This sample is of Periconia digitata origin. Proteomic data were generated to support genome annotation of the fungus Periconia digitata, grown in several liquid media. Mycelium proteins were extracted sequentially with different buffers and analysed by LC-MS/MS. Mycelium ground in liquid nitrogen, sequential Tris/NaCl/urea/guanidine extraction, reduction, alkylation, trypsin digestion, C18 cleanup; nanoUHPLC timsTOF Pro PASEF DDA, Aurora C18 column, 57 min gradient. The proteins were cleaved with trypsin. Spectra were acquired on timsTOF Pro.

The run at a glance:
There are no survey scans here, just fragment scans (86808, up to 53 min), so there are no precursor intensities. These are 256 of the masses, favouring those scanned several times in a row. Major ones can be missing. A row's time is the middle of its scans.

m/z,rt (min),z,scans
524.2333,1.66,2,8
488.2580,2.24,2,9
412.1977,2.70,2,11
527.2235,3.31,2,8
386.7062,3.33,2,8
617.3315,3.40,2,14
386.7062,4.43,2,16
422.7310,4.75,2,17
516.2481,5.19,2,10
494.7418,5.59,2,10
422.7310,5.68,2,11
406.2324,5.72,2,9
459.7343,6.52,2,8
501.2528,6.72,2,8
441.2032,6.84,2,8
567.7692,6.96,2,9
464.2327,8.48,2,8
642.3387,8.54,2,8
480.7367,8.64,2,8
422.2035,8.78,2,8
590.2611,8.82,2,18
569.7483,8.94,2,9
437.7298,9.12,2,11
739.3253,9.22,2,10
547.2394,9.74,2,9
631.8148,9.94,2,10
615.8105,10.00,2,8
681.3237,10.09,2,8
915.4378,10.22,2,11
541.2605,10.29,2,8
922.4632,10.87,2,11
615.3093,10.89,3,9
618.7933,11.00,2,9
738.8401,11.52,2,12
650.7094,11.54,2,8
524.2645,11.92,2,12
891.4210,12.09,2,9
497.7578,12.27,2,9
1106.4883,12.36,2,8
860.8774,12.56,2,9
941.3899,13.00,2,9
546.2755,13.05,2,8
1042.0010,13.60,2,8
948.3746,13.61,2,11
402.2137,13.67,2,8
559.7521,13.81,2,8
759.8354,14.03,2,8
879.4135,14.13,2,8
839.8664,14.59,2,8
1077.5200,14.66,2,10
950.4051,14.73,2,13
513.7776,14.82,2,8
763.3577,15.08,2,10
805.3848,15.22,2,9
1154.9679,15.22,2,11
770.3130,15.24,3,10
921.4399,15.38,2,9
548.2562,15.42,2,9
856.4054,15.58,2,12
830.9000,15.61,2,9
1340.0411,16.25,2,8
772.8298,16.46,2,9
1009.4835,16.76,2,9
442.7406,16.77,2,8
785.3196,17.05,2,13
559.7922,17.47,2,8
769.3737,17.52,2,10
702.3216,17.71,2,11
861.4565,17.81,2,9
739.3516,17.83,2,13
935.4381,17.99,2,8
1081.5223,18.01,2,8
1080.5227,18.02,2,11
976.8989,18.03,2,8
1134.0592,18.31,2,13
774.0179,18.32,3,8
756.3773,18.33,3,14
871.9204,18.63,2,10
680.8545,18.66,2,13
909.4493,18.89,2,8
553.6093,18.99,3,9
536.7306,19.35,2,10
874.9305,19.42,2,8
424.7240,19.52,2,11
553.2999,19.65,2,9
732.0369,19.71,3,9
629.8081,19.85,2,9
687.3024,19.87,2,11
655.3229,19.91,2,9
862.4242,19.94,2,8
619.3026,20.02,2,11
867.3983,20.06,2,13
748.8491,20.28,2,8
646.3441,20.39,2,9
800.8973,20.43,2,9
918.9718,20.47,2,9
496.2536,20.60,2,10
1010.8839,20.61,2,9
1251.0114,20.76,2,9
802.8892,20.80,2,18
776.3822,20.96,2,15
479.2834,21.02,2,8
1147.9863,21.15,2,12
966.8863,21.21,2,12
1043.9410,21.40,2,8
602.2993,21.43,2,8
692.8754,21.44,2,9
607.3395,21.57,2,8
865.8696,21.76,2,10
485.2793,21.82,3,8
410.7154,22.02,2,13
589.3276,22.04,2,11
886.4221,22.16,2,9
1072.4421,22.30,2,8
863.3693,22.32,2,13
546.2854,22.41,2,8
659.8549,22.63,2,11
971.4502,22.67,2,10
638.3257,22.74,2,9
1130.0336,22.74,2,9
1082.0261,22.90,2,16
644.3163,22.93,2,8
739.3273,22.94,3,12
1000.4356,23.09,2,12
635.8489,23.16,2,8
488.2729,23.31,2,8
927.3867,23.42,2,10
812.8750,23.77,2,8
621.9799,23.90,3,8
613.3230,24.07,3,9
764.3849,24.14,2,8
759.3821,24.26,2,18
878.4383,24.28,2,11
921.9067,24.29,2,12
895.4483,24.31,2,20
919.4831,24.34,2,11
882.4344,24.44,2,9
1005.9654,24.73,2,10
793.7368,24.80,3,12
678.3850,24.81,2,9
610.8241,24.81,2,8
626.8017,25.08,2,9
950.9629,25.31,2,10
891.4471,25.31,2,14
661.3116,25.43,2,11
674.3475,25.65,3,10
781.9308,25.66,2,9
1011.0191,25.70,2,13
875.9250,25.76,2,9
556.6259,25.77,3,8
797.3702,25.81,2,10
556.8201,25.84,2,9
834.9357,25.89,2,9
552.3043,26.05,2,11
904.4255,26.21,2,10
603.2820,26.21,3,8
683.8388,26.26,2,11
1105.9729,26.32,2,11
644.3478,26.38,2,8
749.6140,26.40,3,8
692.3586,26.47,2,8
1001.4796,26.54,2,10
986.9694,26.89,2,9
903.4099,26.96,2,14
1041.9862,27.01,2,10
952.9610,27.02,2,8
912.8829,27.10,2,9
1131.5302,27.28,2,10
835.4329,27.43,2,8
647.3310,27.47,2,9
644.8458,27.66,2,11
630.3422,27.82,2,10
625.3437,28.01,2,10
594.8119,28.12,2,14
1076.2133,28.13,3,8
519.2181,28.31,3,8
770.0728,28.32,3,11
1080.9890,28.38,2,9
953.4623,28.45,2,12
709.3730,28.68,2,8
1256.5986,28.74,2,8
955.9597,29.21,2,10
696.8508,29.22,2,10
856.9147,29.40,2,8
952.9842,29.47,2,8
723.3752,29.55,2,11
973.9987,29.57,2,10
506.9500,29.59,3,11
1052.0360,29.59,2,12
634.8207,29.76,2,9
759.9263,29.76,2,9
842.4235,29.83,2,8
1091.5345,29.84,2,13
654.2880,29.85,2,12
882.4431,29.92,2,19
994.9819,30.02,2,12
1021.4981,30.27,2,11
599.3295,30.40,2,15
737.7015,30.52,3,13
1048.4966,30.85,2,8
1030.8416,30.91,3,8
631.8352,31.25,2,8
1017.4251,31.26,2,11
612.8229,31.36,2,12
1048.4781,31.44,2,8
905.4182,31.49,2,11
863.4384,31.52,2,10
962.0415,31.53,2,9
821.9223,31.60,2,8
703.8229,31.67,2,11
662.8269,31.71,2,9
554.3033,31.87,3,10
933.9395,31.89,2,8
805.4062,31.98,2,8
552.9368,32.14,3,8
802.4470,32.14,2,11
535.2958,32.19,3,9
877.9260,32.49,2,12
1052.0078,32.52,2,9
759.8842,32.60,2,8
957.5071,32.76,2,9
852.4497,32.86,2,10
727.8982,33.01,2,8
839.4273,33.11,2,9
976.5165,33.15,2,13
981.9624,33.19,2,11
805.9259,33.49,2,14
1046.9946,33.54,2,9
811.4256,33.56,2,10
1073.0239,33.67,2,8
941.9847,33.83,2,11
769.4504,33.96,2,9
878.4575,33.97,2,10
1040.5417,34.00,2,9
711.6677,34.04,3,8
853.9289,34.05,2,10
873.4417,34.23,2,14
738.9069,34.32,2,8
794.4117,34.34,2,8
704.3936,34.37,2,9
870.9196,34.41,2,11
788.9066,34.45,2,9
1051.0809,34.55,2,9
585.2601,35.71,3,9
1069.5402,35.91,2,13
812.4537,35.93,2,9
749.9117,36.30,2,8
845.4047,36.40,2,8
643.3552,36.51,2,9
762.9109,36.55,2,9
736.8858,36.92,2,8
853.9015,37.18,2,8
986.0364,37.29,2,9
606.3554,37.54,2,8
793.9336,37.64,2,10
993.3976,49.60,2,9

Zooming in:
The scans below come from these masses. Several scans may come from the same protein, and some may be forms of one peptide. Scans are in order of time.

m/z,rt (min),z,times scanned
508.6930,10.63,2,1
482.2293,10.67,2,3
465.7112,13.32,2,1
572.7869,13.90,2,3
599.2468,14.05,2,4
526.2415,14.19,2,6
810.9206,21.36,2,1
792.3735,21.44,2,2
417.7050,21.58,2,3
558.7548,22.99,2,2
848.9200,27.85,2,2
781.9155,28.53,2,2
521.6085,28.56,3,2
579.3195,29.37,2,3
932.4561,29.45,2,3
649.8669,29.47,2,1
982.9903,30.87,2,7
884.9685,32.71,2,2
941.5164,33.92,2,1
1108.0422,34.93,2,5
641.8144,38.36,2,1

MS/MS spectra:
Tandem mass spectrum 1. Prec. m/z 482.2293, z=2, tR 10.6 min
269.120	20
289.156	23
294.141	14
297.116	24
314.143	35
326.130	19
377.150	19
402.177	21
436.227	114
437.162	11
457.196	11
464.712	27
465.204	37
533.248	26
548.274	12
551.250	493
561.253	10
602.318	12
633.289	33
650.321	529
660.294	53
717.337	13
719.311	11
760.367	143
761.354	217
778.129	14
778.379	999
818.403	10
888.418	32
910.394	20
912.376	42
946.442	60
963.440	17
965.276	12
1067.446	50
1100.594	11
Peptide: GQQVDFNR, 99%
Source protein: Uncharacterized protein (PDIGIT_LOCUS12450, A0A9W4UQT6)
Peak annotations: 289.156 y2; 436.227 y3; 551.250 y4; 650.321 y5; 778.379 y6; 314.143 b3; 533.248 y4-H2O; 633.289 y5-NH3; 760.367 y6-H2O; 761.354 y6-NH3; 888.418 y7-H2O; 297.116 b3-NH3

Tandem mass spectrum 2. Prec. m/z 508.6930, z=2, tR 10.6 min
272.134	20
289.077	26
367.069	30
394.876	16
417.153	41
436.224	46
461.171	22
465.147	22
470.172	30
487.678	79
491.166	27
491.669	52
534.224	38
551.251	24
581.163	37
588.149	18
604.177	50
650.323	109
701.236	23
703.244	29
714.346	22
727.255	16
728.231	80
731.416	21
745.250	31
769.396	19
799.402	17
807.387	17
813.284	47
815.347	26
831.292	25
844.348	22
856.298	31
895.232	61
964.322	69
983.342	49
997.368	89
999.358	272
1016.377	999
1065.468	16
Peptide: GQQVDFNR plus an iron(III) ion in place of three protons (+52.911 Da), site not determined, 40%; else something else, 60%
Source protein: Uncharacterized protein (PDIGIT_LOCUS12450, A0A9W4UQT6), if the peptide is right
Peak annotations: 436.224 y3; 604.177 y4; 703.244 y5; 831.292 y6; 581.163 b5; 728.231 b6; 272.134 y2-NH3; 813.284 y6-H2O

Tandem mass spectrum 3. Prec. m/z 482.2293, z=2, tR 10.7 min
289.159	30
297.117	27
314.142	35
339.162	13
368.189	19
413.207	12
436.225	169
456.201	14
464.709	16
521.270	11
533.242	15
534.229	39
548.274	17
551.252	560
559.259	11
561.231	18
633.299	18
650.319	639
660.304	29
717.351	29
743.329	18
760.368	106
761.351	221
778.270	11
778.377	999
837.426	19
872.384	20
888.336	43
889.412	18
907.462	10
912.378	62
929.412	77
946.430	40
Same precursor as scan 1 and at about the same time. Shared peaks include that scan's b3, y2, y3, y4, y5 and y6.
Peptide: GQQVDFNR, 99%
Source protein: Uncharacterized protein (PDIGIT_LOCUS12450, A0A9W4UQT6)
Peak annotations: 289.159 y2; 436.225 y3; 551.252 y4; 650.319 y5; 778.377 y6; 314.142 b3; 413.207 b4; 533.242 y4-H2O; 534.229 y4-NH3; 633.299 y5-NH3; 760.368 y6-H2O; 761.351 y6-NH3; 889.412 y7-NH3; 297.117 b3-NH3

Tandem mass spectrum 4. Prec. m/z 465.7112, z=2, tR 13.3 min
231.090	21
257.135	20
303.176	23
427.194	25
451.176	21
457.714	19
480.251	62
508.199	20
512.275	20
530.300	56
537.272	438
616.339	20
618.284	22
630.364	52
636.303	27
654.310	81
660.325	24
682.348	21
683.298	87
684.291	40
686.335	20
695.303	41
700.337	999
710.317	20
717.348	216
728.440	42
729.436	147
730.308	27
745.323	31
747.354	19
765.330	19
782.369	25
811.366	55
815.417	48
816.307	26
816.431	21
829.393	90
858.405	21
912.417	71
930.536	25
Peptide: TEYGFASR, 98%
Source protein: Uncharacterized protein (PDIGIT_LOCUS12450, A0A9W4UQT6)
Peak annotations: 480.251 y4; 537.272 y5; 700.337 y6; 451.176 b4; 683.298 y6-NH3; 811.366 y7-H2O

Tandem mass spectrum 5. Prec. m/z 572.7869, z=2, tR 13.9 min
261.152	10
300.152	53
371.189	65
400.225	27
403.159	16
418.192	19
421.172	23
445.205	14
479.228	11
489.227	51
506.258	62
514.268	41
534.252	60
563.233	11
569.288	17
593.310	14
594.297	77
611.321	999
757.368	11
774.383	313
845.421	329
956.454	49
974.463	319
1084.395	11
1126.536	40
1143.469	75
Peptide: GIEAYPNGPAR, 99%
Source protein: Uncharacterized protein (PDIGIT_LOCUS12450, A0A9W4UQT6)
Peak annotations: 400.225 y4; 514.268 y5; 611.321 y6; 774.383 y7; 845.421 y8; 974.463 y9; 300.152 b3; 371.189 b4; 534.252 b5; 594.297 y6-NH3; 956.454 y9-H2O; 506.258 a5

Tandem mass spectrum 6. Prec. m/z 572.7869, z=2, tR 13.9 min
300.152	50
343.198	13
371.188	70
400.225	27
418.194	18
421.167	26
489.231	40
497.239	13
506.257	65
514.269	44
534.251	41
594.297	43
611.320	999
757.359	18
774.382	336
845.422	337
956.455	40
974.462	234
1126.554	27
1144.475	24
The same precursor as scan 5 and at about the same time. Recurring here: scan 5's b4, b5, y4, y5, y6, y7, y8 and y9.
Peptide: GIEAYPNGPAR, 99%
Source protein: Uncharacterized protein (PDIGIT_LOCUS12450, A0A9W4UQT6)
Peak annotations: 400.225 y4; 514.269 y5; 611.320 y6; 774.382 y7; 845.422 y8; 974.462 y9; 300.152 b3; 371.188 b4; 534.251 b5; 497.239 y5-NH3; 594.297 y6-NH3; 757.359 y7-NH3; 956.455 y9-H2O; 506.257 a5

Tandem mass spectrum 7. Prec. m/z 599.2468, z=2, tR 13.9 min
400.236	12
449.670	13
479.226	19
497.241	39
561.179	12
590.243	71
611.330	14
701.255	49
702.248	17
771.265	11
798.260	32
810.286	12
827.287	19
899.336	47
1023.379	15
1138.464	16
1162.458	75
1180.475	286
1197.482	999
Peptide: unassigned

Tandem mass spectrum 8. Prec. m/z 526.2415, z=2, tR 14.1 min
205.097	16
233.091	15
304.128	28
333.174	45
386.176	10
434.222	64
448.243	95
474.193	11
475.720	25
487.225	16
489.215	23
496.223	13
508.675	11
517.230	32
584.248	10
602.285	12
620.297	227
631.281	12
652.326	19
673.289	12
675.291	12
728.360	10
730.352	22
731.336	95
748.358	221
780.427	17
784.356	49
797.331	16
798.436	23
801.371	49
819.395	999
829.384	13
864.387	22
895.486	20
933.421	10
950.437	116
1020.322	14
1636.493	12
Peptide: TMAQWTADK, 99%
Source protein: Uncharacterized protein (PDIGIT_LOCUS12450, A0A9W4UQT6)
Peak annotations: 333.174 y3; 434.222 y4; 620.297 y5; 748.358 y6; 819.395 y7; 950.437 y8; 475.720 y8 2+; 233.091 b2; 304.128 b3; 602.285 y5-H2O; 730.352 y6-H2O; 731.336 y6-NH3; 801.371 y7-H2O; 205.097 a2; 474.193 internal WTAD; 487.225 internal AQWT

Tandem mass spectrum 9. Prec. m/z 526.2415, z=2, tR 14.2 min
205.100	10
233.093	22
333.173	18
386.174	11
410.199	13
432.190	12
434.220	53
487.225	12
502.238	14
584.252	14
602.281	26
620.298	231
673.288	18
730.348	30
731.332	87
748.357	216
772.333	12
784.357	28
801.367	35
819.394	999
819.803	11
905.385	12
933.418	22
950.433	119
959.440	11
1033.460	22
Same precursor as scan 8 and at about the same time. The peaks in common include scan 8's b2, y3, y4, y5, y6, y7 and y8.
Peptide: TMAQWTADK, 99%
Source protein: Uncharacterized protein (PDIGIT_LOCUS12450, A0A9W4UQT6)
Peak annotations: 333.173 y3; 434.220 y4; 620.298 y5; 748.357 y6; 819.394 y7; 410.199 y7 2+; 950.433 y8; 233.093 b2; 432.190 b4; 905.385 b8; 602.281 y5-H2O; 730.348 y6-H2O; 731.332 y6-NH3; 933.418 y8-NH3; 772.333 b7-H2O; 205.100 a2; 487.225 internal AQWT

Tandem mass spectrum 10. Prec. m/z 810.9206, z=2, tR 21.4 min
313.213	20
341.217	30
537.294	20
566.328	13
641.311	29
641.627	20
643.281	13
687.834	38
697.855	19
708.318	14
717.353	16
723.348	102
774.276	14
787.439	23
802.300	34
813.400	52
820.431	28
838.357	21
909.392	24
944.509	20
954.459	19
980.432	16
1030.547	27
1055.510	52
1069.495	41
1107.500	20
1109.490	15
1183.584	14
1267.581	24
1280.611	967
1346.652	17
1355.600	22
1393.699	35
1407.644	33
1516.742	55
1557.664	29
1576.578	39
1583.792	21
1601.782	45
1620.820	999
Peptide: VGAIPGATYSTGVGSGAR, 75%; else something else, 25%
Source protein: Uncharacterized protein (PDIGIT_LOCUS12450, A0A9W4UQT6), if the peptide is right
Peak annotations: 954.459 y10; 1055.510 y11; 1280.611 y14; 1393.699 y15; 341.217 b4; 566.328 b7; 1620.820 prec

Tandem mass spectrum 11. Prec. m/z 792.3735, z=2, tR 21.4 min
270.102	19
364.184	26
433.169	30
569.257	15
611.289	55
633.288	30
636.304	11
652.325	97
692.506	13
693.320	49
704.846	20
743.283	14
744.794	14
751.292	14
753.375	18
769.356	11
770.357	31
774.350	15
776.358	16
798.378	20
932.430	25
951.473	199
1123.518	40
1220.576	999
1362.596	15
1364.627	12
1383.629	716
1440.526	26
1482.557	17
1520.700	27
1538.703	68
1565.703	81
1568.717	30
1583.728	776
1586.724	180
Peptide: SIYPGDPTTPGYTSK, 90%
Source protein: Uncharacterized protein (PDIGIT_LOCUS12450, A0A9W4UQT6)
Peak annotations: 652.325 y6; 753.375 y7; 951.473 y9; 1123.518 y11; 1220.576 y12; 1383.629 y13; 364.184 b3; 633.288 b6; 932.430 b9; 433.169 internal YPGD; 569.257 internal PGDPTT

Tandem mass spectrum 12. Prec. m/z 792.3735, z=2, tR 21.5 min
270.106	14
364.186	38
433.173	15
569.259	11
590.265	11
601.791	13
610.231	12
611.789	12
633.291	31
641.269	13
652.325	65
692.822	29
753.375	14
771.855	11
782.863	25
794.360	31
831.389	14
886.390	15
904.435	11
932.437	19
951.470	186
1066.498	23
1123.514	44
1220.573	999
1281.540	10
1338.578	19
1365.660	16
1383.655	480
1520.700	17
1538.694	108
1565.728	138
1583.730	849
The same precursor as scan 11 and at about the same time. Recurring here: scan 11's b6, b9, y6, y7, y9, y11, y12 and y13.
Peptide: SIYPGDPTTPGYTSK, 99%
Source protein: Uncharacterized protein (PDIGIT_LOCUS12450, A0A9W4UQT6)
Peak annotations: 652.325 y6; 753.375 y7; 951.470 y9; 1066.498 y10; 1123.514 y11; 1220.573 y12; 1383.655 y13; 364.186 b3; 633.291 b6; 831.389 b8; 932.437 b9; 601.791 y12-H2O 2+; 904.435 a9; 270.106 internal PGD; 433.173 internal YPGD

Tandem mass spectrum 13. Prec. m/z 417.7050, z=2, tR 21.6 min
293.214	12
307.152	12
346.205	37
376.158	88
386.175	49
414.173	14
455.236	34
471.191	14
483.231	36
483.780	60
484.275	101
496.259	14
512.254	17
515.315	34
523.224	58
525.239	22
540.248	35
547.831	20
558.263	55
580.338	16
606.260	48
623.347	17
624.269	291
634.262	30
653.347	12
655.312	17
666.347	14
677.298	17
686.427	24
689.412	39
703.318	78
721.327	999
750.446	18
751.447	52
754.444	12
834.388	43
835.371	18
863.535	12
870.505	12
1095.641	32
Peptide: IPTFHGY, 99%
Source protein: Uncharacterized protein (PDIGIT_LOCUS12450, A0A9W4UQT6)
Peak annotations: 376.158 y3; 523.224 y4; 624.269 y5; 721.327 y6; 653.347 b6; 606.260 y5-H2O; 703.318 y6-H2O; 483.231 internal PTFH; 540.248 internal PTFHG

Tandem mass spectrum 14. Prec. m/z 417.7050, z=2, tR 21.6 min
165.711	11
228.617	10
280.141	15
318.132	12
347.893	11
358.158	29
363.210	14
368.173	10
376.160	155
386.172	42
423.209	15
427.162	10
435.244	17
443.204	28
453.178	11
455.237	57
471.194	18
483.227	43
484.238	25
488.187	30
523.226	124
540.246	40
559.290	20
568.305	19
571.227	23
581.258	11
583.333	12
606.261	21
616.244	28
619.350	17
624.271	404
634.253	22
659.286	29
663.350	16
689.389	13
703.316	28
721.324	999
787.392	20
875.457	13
The same precursor as scan 13 and at about the same time. The peaks in common include that scan's y3, y4, y5 and y6.
Peptide: IPTFHGY, 98%
Source protein: Uncharacterized protein (PDIGIT_LOCUS12450, A0A9W4UQT6)
Peak annotations: 376.160 y3; 523.226 y4; 624.271 y5; 721.324 y6; 606.261 y5-H2O; 703.316 y6-H2O; 443.204 internal TFHG

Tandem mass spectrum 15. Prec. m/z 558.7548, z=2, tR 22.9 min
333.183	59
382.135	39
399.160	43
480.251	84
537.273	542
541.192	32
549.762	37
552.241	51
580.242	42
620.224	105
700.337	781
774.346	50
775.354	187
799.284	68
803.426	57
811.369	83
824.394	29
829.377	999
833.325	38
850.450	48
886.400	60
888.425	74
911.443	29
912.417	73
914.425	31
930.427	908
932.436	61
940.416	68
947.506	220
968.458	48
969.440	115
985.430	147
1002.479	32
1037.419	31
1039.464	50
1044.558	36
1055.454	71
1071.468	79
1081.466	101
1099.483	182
Relative to scan 4, the neutral mass is about 186.09 Da heavier. Recurring here: that scan's y4, y5 and y6.
Peptide: WTEYGFASR, 99%
Source protein: Uncharacterized protein (PDIGIT_LOCUS12450, A0A9W4UQT6)
Peak annotations: 333.183 y3; 480.251 y4; 537.273 y5; 700.337 y6; 829.377 y7; 930.427 y8; 580.242 b4; 811.369 y7-H2O; 912.417 y8-H2O; 399.160 b3-H2O; 552.241 a4

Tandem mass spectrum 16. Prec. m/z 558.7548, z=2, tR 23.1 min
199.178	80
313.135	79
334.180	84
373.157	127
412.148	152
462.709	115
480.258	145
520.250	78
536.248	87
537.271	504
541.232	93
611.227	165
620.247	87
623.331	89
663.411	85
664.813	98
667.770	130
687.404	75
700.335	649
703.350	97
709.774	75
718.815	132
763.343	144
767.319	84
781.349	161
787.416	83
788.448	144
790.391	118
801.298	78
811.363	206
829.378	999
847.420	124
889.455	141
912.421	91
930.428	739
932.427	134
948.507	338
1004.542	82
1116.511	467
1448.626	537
Same precursor as scan 15 and at about the same time. Recurring here: scan 15's y4, y5, y6, y7 and y8.
Peptide: WTEYGFASR, 99%
Source protein: Uncharacterized protein (PDIGIT_LOCUS12450, A0A9W4UQT6)
Peak annotations: 480.258 y4; 537.271 y5; 700.335 y6; 829.378 y7; 930.428 y8; 520.250 y5-NH3; 811.363 y7-H2O; 912.421 y8-H2O

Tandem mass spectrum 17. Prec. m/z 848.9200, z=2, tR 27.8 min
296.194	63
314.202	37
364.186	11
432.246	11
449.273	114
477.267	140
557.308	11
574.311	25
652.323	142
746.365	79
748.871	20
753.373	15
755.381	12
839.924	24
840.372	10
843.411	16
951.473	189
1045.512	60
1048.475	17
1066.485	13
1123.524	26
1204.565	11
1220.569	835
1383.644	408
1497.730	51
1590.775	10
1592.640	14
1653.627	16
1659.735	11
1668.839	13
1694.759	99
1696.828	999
Compared with scan 11, the neutral mass is about 113.09 Da heavier. Recurring here: that scan's y6, y7, y9, y11, y12 and y13. Shifted by that mass: scan 11's b3 to 477.267 (b4 here), b6 to 746.365 (b7 here), b9 to 1045.512 (b10 here).
Peptide: LSIYPGDPTTPGYTSK, 99%
Source protein: Uncharacterized protein (PDIGIT_LOCUS12450, A0A9W4UQT6)
Peak annotations: 652.323 y6; 753.373 y7; 951.473 y9; 1066.485 y10; 1123.524 y11; 1220.569 y12; 1383.644 y13; 748.871 y14 2+; 314.202 b3; 477.267 b4; 574.311 b5; 746.365 b7; 843.411 b8; 1045.512 b10; 1048.475 y10-H2O; 296.194 b3-H2O; 449.273 a4; 839.924 prec-H2O 2+; 1696.828 prec; 364.186 internal SIY

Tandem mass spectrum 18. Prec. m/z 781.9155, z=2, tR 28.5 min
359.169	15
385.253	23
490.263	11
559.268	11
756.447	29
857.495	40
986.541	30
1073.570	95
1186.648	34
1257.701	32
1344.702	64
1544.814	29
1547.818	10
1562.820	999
Peptide: AFSALSETGWKPLR, 99%
Source protein: Uncharacterized protein (PDIGIT_LOCUS12450, A0A9W4UQT6)
Peak annotations: 385.253 y3; 756.447 y6; 857.495 y7; 986.541 y8; 1073.570 y9; 1186.648 y10; 1257.701 y11; 1344.702 y12; 490.263 b5; 359.169 b4-H2O; 1562.820 prec

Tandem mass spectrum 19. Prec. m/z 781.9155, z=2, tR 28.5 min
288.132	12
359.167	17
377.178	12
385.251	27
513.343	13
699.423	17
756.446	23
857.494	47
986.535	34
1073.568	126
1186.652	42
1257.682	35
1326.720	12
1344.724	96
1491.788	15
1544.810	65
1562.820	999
Same precursor as scan 18 and at about the same time. The peaks in common include that scan's y3, y6, y7, y8, y9, y10, y11 and y12.
Peptide: AFSALSETGWKPLR, 99%
Source protein: Uncharacterized protein (PDIGIT_LOCUS12450, A0A9W4UQT6)
Peak annotations: 385.251 y3; 513.343 y4; 699.423 y5; 756.446 y6; 857.494 y7; 986.535 y8; 1073.568 y9; 1186.652 y10; 1257.682 y11; 1344.724 y12; 1491.788 y13; 377.178 b4; 1326.720 y12-H2O; 288.132 b3-H2O; 359.167 b4-H2O; 1562.820 prec

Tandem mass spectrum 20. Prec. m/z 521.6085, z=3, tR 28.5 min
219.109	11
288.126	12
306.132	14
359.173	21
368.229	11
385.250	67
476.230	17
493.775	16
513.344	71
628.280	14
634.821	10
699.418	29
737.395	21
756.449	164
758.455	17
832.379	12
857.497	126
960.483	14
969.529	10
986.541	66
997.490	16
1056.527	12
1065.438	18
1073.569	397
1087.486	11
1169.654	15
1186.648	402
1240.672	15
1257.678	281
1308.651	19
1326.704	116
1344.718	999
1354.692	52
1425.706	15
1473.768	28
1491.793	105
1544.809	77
The same neutral mass as scan 18, in a different charge state and at about the same time. Shared peaks include that scan's y3, y6, y7, y8, y9, y10, y11 and y12.
Peptide: AFSALSETGWKPLR, 99%
Source protein: Uncharacterized protein (PDIGIT_LOCUS12450, A0A9W4UQT6)
Peak annotations: 385.250 y3; 513.344 y4; 699.418 y5; 756.449 y6; 857.497 y7; 986.541 y8; 493.775 y8 2+; 1073.569 y9; 1186.648 y10; 1257.678 y11; 1344.718 y12; 1491.793 y13; 219.109 b2; 368.229 y3-NH3; 969.529 y8-NH3; 1056.527 y9-NH3; 1169.654 y10-NH3; 1240.672 y11-NH3; 1326.704 y12-H2O; 1473.768 y13-H2O; 737.395 y13-H2O 2+; 359.173 b4-H2O

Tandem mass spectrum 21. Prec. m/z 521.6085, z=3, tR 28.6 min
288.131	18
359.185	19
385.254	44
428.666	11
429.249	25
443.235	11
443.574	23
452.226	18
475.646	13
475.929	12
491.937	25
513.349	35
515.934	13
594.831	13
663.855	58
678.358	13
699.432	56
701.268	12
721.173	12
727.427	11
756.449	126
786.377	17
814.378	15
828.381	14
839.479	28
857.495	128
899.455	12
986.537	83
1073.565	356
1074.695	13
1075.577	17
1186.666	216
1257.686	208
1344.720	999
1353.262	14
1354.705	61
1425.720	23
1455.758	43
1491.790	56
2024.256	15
The same precursor as scan 20 and at about the same time. The peaks in common include scan 20's y5, y6, y7, y8, y9, y11, y12 and y13.
Peptide: AFSALSETGWKPLR, 99%
Source protein: Uncharacterized protein (PDIGIT_LOCUS12450, A0A9W4UQT6)
Peak annotations: 385.254 y3; 513.349 y4; 699.432 y5; 756.449 y6; 857.495 y7; 429.249 y7 2+; 986.537 y8; 1073.565 y9; 1257.686 y11; 1344.720 y12; 1491.790 y13; 839.479 y7-H2O; 663.855 y12-H2O 2+; 288.131 b3-H2O; 515.934 prec-NH3 3+

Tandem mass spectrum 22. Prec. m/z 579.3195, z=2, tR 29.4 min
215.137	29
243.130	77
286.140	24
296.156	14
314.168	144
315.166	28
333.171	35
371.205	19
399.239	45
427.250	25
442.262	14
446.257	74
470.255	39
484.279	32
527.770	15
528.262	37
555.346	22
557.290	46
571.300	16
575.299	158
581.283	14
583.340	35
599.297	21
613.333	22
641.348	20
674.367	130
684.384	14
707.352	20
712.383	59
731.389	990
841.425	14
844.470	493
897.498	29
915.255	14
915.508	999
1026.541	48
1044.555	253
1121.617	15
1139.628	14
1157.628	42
Peptide: LEALGVELEGK, 99%
Source protein: Uncharacterized protein (PDIGIT_LOCUS12450, A0A9W4UQT6)
Peak annotations: 333.171 y3; 446.257 y4; 575.299 y5; 674.367 y6; 731.389 y7; 844.470 y8; 915.508 y9; 1044.555 y10; 243.130 b2; 314.168 b3; 427.250 b4; 583.340 b6; 712.383 b7; 315.166 y3-H2O; 557.290 y5-H2O; 897.498 y9-H2O; 1026.541 y10-H2O; 296.156 b3-H2O; 215.137 a2; 555.346 a6; 684.384 a7; 1157.628 prec; 286.140 internal GVE

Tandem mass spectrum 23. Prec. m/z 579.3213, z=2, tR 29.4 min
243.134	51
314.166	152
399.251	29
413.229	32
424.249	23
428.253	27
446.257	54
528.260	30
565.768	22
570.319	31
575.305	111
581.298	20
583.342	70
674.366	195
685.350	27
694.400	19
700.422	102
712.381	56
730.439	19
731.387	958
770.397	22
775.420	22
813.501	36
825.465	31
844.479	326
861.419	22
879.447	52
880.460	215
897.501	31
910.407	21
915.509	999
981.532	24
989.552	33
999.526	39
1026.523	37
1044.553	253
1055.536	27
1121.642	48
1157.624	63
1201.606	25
The same precursor as scan 22 and at about the same time. The peaks in common include that scan's b7, y4, y5, y6, y7, y8, y9 and y10.
Peptide: LEALGVELEGK, 99%
Source protein: Uncharacterized protein (PDIGIT_LOCUS12450, A0A9W4UQT6)
Peak annotations: 446.257 y4; 575.305 y5; 674.366 y6; 731.387 y7; 844.479 y8; 915.509 y9; 1044.553 y10; 243.134 b2; 314.166 b3; 583.342 b6; 712.381 b7; 825.465 b8; 428.253 y4-H2O; 897.501 y9-H2O; 570.319 prec-H2O 2+

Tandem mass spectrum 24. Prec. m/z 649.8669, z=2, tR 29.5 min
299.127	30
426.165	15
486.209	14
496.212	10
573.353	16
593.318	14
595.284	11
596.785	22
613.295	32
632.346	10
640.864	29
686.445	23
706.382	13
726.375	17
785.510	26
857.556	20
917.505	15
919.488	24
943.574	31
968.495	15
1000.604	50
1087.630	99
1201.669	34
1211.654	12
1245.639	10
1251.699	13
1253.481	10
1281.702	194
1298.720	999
Peptide: PNSGSAVLIELAK, 99%
Source protein: Uncharacterized protein (PDIGIT_LOCUS12450, A0A9W4UQT6)
Peak annotations: 573.353 y5; 686.445 y6; 785.510 y7; 943.574 y9; 1000.604 y10; 1087.630 y11; 1201.669 y12; 613.295 b7; 726.375 b8; 968.495 b10; 426.165 b5-NH3; 496.212 b6-H2O; 595.284 b7-H2O; 640.864 prec-H2O 2+; 1298.720 prec

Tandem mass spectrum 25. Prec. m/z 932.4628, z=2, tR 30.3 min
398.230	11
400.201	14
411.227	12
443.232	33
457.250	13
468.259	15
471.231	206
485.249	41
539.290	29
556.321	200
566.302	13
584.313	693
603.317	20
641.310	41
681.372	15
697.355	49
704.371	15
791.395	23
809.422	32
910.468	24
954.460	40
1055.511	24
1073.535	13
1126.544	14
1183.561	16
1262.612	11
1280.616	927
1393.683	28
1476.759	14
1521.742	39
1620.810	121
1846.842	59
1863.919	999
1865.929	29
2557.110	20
Peptide: GWVGAIPGATYSTGVGSGAR, 99%
Source protein: Uncharacterized protein (PDIGIT_LOCUS12450, A0A9W4UQT6)
Peak annotations: 603.317 y7; 704.371 y8; 791.395 y9; 954.460 y10; 1055.511 y11; 1126.544 y12; 1183.561 y13; 1280.616 y14; 1393.683 y15; 697.355 y15 2+; 1521.742 y17; 1620.810 y18; 400.201 b4; 471.231 b5; 584.313 b6; 681.372 b7; 809.422 b9; 910.468 b10; 1073.535 b11; 1262.612 y14-H2O; 566.302 b6-H2O; 556.321 a6; 1863.919 prec

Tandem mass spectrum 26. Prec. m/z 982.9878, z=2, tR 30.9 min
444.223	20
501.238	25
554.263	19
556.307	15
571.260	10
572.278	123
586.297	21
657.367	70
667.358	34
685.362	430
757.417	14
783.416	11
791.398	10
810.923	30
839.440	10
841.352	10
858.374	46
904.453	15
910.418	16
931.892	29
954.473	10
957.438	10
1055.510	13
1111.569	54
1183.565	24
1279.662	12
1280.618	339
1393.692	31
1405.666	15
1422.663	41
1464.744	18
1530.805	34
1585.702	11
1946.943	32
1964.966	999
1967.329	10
Against scan 25, this peptide measures about 101.05 Da heavier. The peaks in common include that scan's y9, y10, y11, y13, y14 and y15. Moved by the same mass: scan 25's b4 to 501.238 (b5 here), b5 to 572.278 (b6 here), b6 to 685.362 (b7 here).
Peptide: TGWVGAIPGATYSTGVGSGAR, 99%
Source protein: Uncharacterized protein (PDIGIT_LOCUS12450, A0A9W4UQT6)
Peak annotations: 791.398 y9; 954.473 y10; 1055.510 y11; 1183.565 y13; 1280.618 y14; 1393.692 y15; 1464.744 y16; 810.923 y18 2+; 444.223 b4; 501.238 b5; 572.278 b6; 685.362 b7; 839.440 b9; 586.297 y7-NH3; 554.263 b6-H2O; 667.358 b7-H2O; 657.367 a7; 1964.966 prec

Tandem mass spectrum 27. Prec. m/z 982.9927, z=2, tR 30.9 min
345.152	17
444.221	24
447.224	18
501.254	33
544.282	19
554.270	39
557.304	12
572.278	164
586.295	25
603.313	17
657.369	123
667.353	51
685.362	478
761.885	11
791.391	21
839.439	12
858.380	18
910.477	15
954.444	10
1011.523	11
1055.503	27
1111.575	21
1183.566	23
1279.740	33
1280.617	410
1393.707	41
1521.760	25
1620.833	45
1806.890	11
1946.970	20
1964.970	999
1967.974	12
Same precursor as scan 26 and at about the same time. Recurring here: scan 26's b6, b7, b9, y9, y11, y13, y14 and y15.
Peptide: TGWVGAIPGATYSTGVGSGAR, 99%
Source protein: Uncharacterized protein (PDIGIT_LOCUS12450, A0A9W4UQT6)
Peak annotations: 447.224 y5; 603.313 y7; 791.391 y9; 954.444 y10; 1055.503 y11; 1183.566 y13; 1280.617 y14; 1393.707 y15; 1521.760 y17; 1620.833 y18; 1806.890 y19; 345.152 b3; 444.221 b4; 501.254 b5; 572.278 b6; 685.362 b7; 839.439 b9; 910.477 b10; 1011.523 b11; 586.295 y7-NH3; 554.270 b6-H2O; 667.353 b7-H2O; 544.282 a6; 657.369 a7; 1964.970 prec

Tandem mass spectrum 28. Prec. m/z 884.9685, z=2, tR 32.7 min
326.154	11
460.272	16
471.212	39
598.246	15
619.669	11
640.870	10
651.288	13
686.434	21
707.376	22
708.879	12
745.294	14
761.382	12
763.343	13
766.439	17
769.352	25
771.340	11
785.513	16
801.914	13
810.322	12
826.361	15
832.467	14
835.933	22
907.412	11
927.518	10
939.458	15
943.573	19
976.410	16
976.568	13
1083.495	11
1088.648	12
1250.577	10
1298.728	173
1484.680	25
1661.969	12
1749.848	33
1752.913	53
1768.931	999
Relative to scan 24, the neutral mass is about 470.20 Da heavier. Recurring here: that scan's y6, y7 and y9. Shifted by that mass: scan 24's b7 to 1083.495 (b13 here).
Peptide: VGGAADPNSGSAVLIELAK, 90%
Source protein: Uncharacterized protein (PDIGIT_LOCUS12450, A0A9W4UQT6)
Peak annotations: 460.272 y4; 686.434 y6; 785.513 y7; 943.573 y9; 1298.728 y13; 707.376 y14 2+; 471.212 b6; 769.352 b9; 826.361 b10; 1083.495 b13; 640.870 y13-H2O 2+; 1768.931 prec

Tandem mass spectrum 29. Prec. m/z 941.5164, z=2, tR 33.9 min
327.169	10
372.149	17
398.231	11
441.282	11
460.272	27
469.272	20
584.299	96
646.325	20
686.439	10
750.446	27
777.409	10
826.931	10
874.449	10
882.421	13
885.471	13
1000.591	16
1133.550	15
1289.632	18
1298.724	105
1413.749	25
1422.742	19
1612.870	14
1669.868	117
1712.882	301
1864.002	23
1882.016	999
Relative to scan 28, this peptide measures about 113.10 Da heavier. Shared peaks include that scan's y4, y6 and y13. Shifted by that mass: that scan's b6 to 584.299 (b7 here).
Peptide: IVGGAADPNSGSAVLIELAK, 90%
Source protein: Uncharacterized protein (PDIGIT_LOCUS12450, A0A9W4UQT6)
Peak annotations: 460.272 y4; 686.439 y6; 1000.591 y10; 1298.724 y13; 1413.749 y14; 1669.868 y18; 398.231 b5; 469.272 b6; 584.299 b7; 882.421 b10; 1422.742 b16; 826.931 y18-NH3 2+; 1882.016 prec

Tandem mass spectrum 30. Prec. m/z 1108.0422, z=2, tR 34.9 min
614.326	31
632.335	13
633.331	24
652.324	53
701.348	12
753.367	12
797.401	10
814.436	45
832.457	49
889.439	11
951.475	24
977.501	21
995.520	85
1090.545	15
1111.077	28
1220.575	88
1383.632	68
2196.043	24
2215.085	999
Compared with scan 17, the neutral mass is about 518.24 Da heavier. Recurring here: that scan's y6, y7, y9, y12 and y13. Moved by the same mass: that scan's b3 to 832.457 (b8 here), b4 to 995.520 (b9 here).
Peptide: GSVQFLSIYPGDPTTPGYTSK, 90%
Source protein: Uncharacterized protein (PDIGIT_LOCUS12450, A0A9W4UQT6)
Peak annotations: 652.324 y6; 753.367 y7; 951.475 y9; 1220.575 y12; 1383.632 y13; 632.335 b6; 832.457 b8; 995.520 b9; 614.326 b6-H2O; 701.348 b7-H2O; 814.436 b8-H2O; 977.501 b9-H2O; 2215.085 prec

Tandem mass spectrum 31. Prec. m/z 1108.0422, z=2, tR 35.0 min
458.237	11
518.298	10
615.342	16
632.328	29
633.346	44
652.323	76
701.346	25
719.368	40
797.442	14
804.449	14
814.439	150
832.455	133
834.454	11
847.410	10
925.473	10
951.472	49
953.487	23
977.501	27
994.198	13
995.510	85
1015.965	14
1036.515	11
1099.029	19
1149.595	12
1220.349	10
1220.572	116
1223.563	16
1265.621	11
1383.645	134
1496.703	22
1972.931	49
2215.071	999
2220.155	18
The same precursor as scan 30 and at about the same time. Shared peaks include scan 30's b6, b8, b9, y6, y9, y12 and y13.
Peptide: GSVQFLSIYPGDPTTPGYTSK, 90%
Source protein: Uncharacterized protein (PDIGIT_LOCUS12450, A0A9W4UQT6)
Peak annotations: 652.323 y6; 951.472 y9; 1220.572 y12; 1383.645 y13; 1496.703 y14; 632.328 b6; 719.368 b7; 832.455 b8; 995.510 b9; 1149.595 b11; 701.346 b7-H2O; 814.439 b8-H2O; 977.501 b9-H2O; 1099.029 prec-H2O 2+; 2215.071 prec

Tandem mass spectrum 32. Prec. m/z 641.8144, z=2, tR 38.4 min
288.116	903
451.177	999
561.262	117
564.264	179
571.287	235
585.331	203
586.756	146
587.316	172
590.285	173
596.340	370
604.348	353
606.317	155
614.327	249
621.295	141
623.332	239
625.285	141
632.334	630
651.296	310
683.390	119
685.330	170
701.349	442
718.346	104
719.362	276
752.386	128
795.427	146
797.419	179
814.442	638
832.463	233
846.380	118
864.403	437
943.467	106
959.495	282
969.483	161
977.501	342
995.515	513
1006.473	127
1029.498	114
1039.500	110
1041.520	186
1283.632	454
Compared with scan 30, this peptide measures about 932.46 Da lighter. The peaks in common include that scan's b6, b8 and b9. Moved by the same mass: scan 30's y12 to 288.116 (y3 here), y13 to 451.177 (y4 here).
Peptide: GSVQFLSIYPGD, 90%
Source protein: Uncharacterized protein (PDIGIT_LOCUS12450, A0A9W4UQT6)
Peak annotations: 288.116 y3; 451.177 y4; 564.264 y5; 651.296 y6; 1039.500 y9; 632.334 b6; 719.362 b7; 832.463 b8; 995.515 b9; 614.327 b6-H2O; 701.349 b7-H2O; 814.442 b8-H2O; 977.501 b9-H2O

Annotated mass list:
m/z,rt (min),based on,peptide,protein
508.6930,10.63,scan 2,"GQQVDFNR and an iron(III) ion in place of three protons (+52.911 Da), position not fixed by the fragments (only a guess)","Uncharacterized protein (A0A9W4UQT6), if the peptide is right"
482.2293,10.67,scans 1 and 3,GQQVDFNR,Uncharacterized protein (A0A9W4UQT6)
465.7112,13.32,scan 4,TEYGFASR,Uncharacterized protein (A0A9W4UQT6)
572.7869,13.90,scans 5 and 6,GIEAYPNGPAR,Uncharacterized protein (A0A9W4UQT6)
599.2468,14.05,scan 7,unknown,-
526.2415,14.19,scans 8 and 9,TMAQWTADK,Uncharacterized protein (A0A9W4UQT6)
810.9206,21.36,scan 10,VGAIPGATYSTGVGSGAR (uncertain),"Uncharacterized protein (A0A9W4UQT6), if the peptide is right"
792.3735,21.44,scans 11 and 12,SIYPGDPTTPGYTSK,Uncharacterized protein (A0A9W4UQT6)
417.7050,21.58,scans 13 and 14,IPTFHGY,Uncharacterized protein (A0A9W4UQT6)
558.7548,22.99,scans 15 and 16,WTEYGFASR,Uncharacterized protein (A0A9W4UQT6)
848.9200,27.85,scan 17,LSIYPGDPTTPGYTSK,Uncharacterized protein (A0A9W4UQT6)
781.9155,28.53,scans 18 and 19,AFSALSETGWKPLR,Uncharacterized protein (A0A9W4UQT6)
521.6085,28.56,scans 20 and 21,AFSALSETGWKPLR,Uncharacterized protein (A0A9W4UQT6)
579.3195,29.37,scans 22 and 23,LEALGVELEGK,Uncharacterized protein (A0A9W4UQT6)
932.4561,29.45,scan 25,GWVGAIPGATYSTGVGSGAR,Uncharacterized protein (A0A9W4UQT6)
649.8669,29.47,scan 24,PNSGSAVLIELAK,Uncharacterized protein (A0A9W4UQT6)
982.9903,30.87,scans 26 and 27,TGWVGAIPGATYSTGVGSGAR,Uncharacterized protein (A0A9W4UQT6)
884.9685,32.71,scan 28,VGGAADPNSGSAVLIELAK,Uncharacterized protein (A0A9W4UQT6)
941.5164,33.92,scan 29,IVGGAADPNSGSAVLIELAK,Uncharacterized protein (A0A9W4UQT6)
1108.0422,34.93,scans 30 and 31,GSVQFLSIYPGDPTTPGYTSK,Uncharacterized protein (A0A9W4UQT6)
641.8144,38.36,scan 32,GSVQFLSIYPGD,Uncharacterized protein (A0A9W4UQT6)

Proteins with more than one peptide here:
- Scans 1, 3, 4, 5, 6, 8, 9, 11, 12, 13, 14, 15, 16, 17, 18, 19, 20, 21, 22, 23, 24, 25, 26, 27, 28, 29, 30, 31 and 32: 17 peptides of Uncharacterized protein (PDIGIT_LOCUS12450, A0A9W4UQT6). These scans cover residues 77-94, 141-147, 163-181, 224-234, 242-262, 307-327 and 367-400 of its 722 residues. Scans 2 and 10 may belong here too.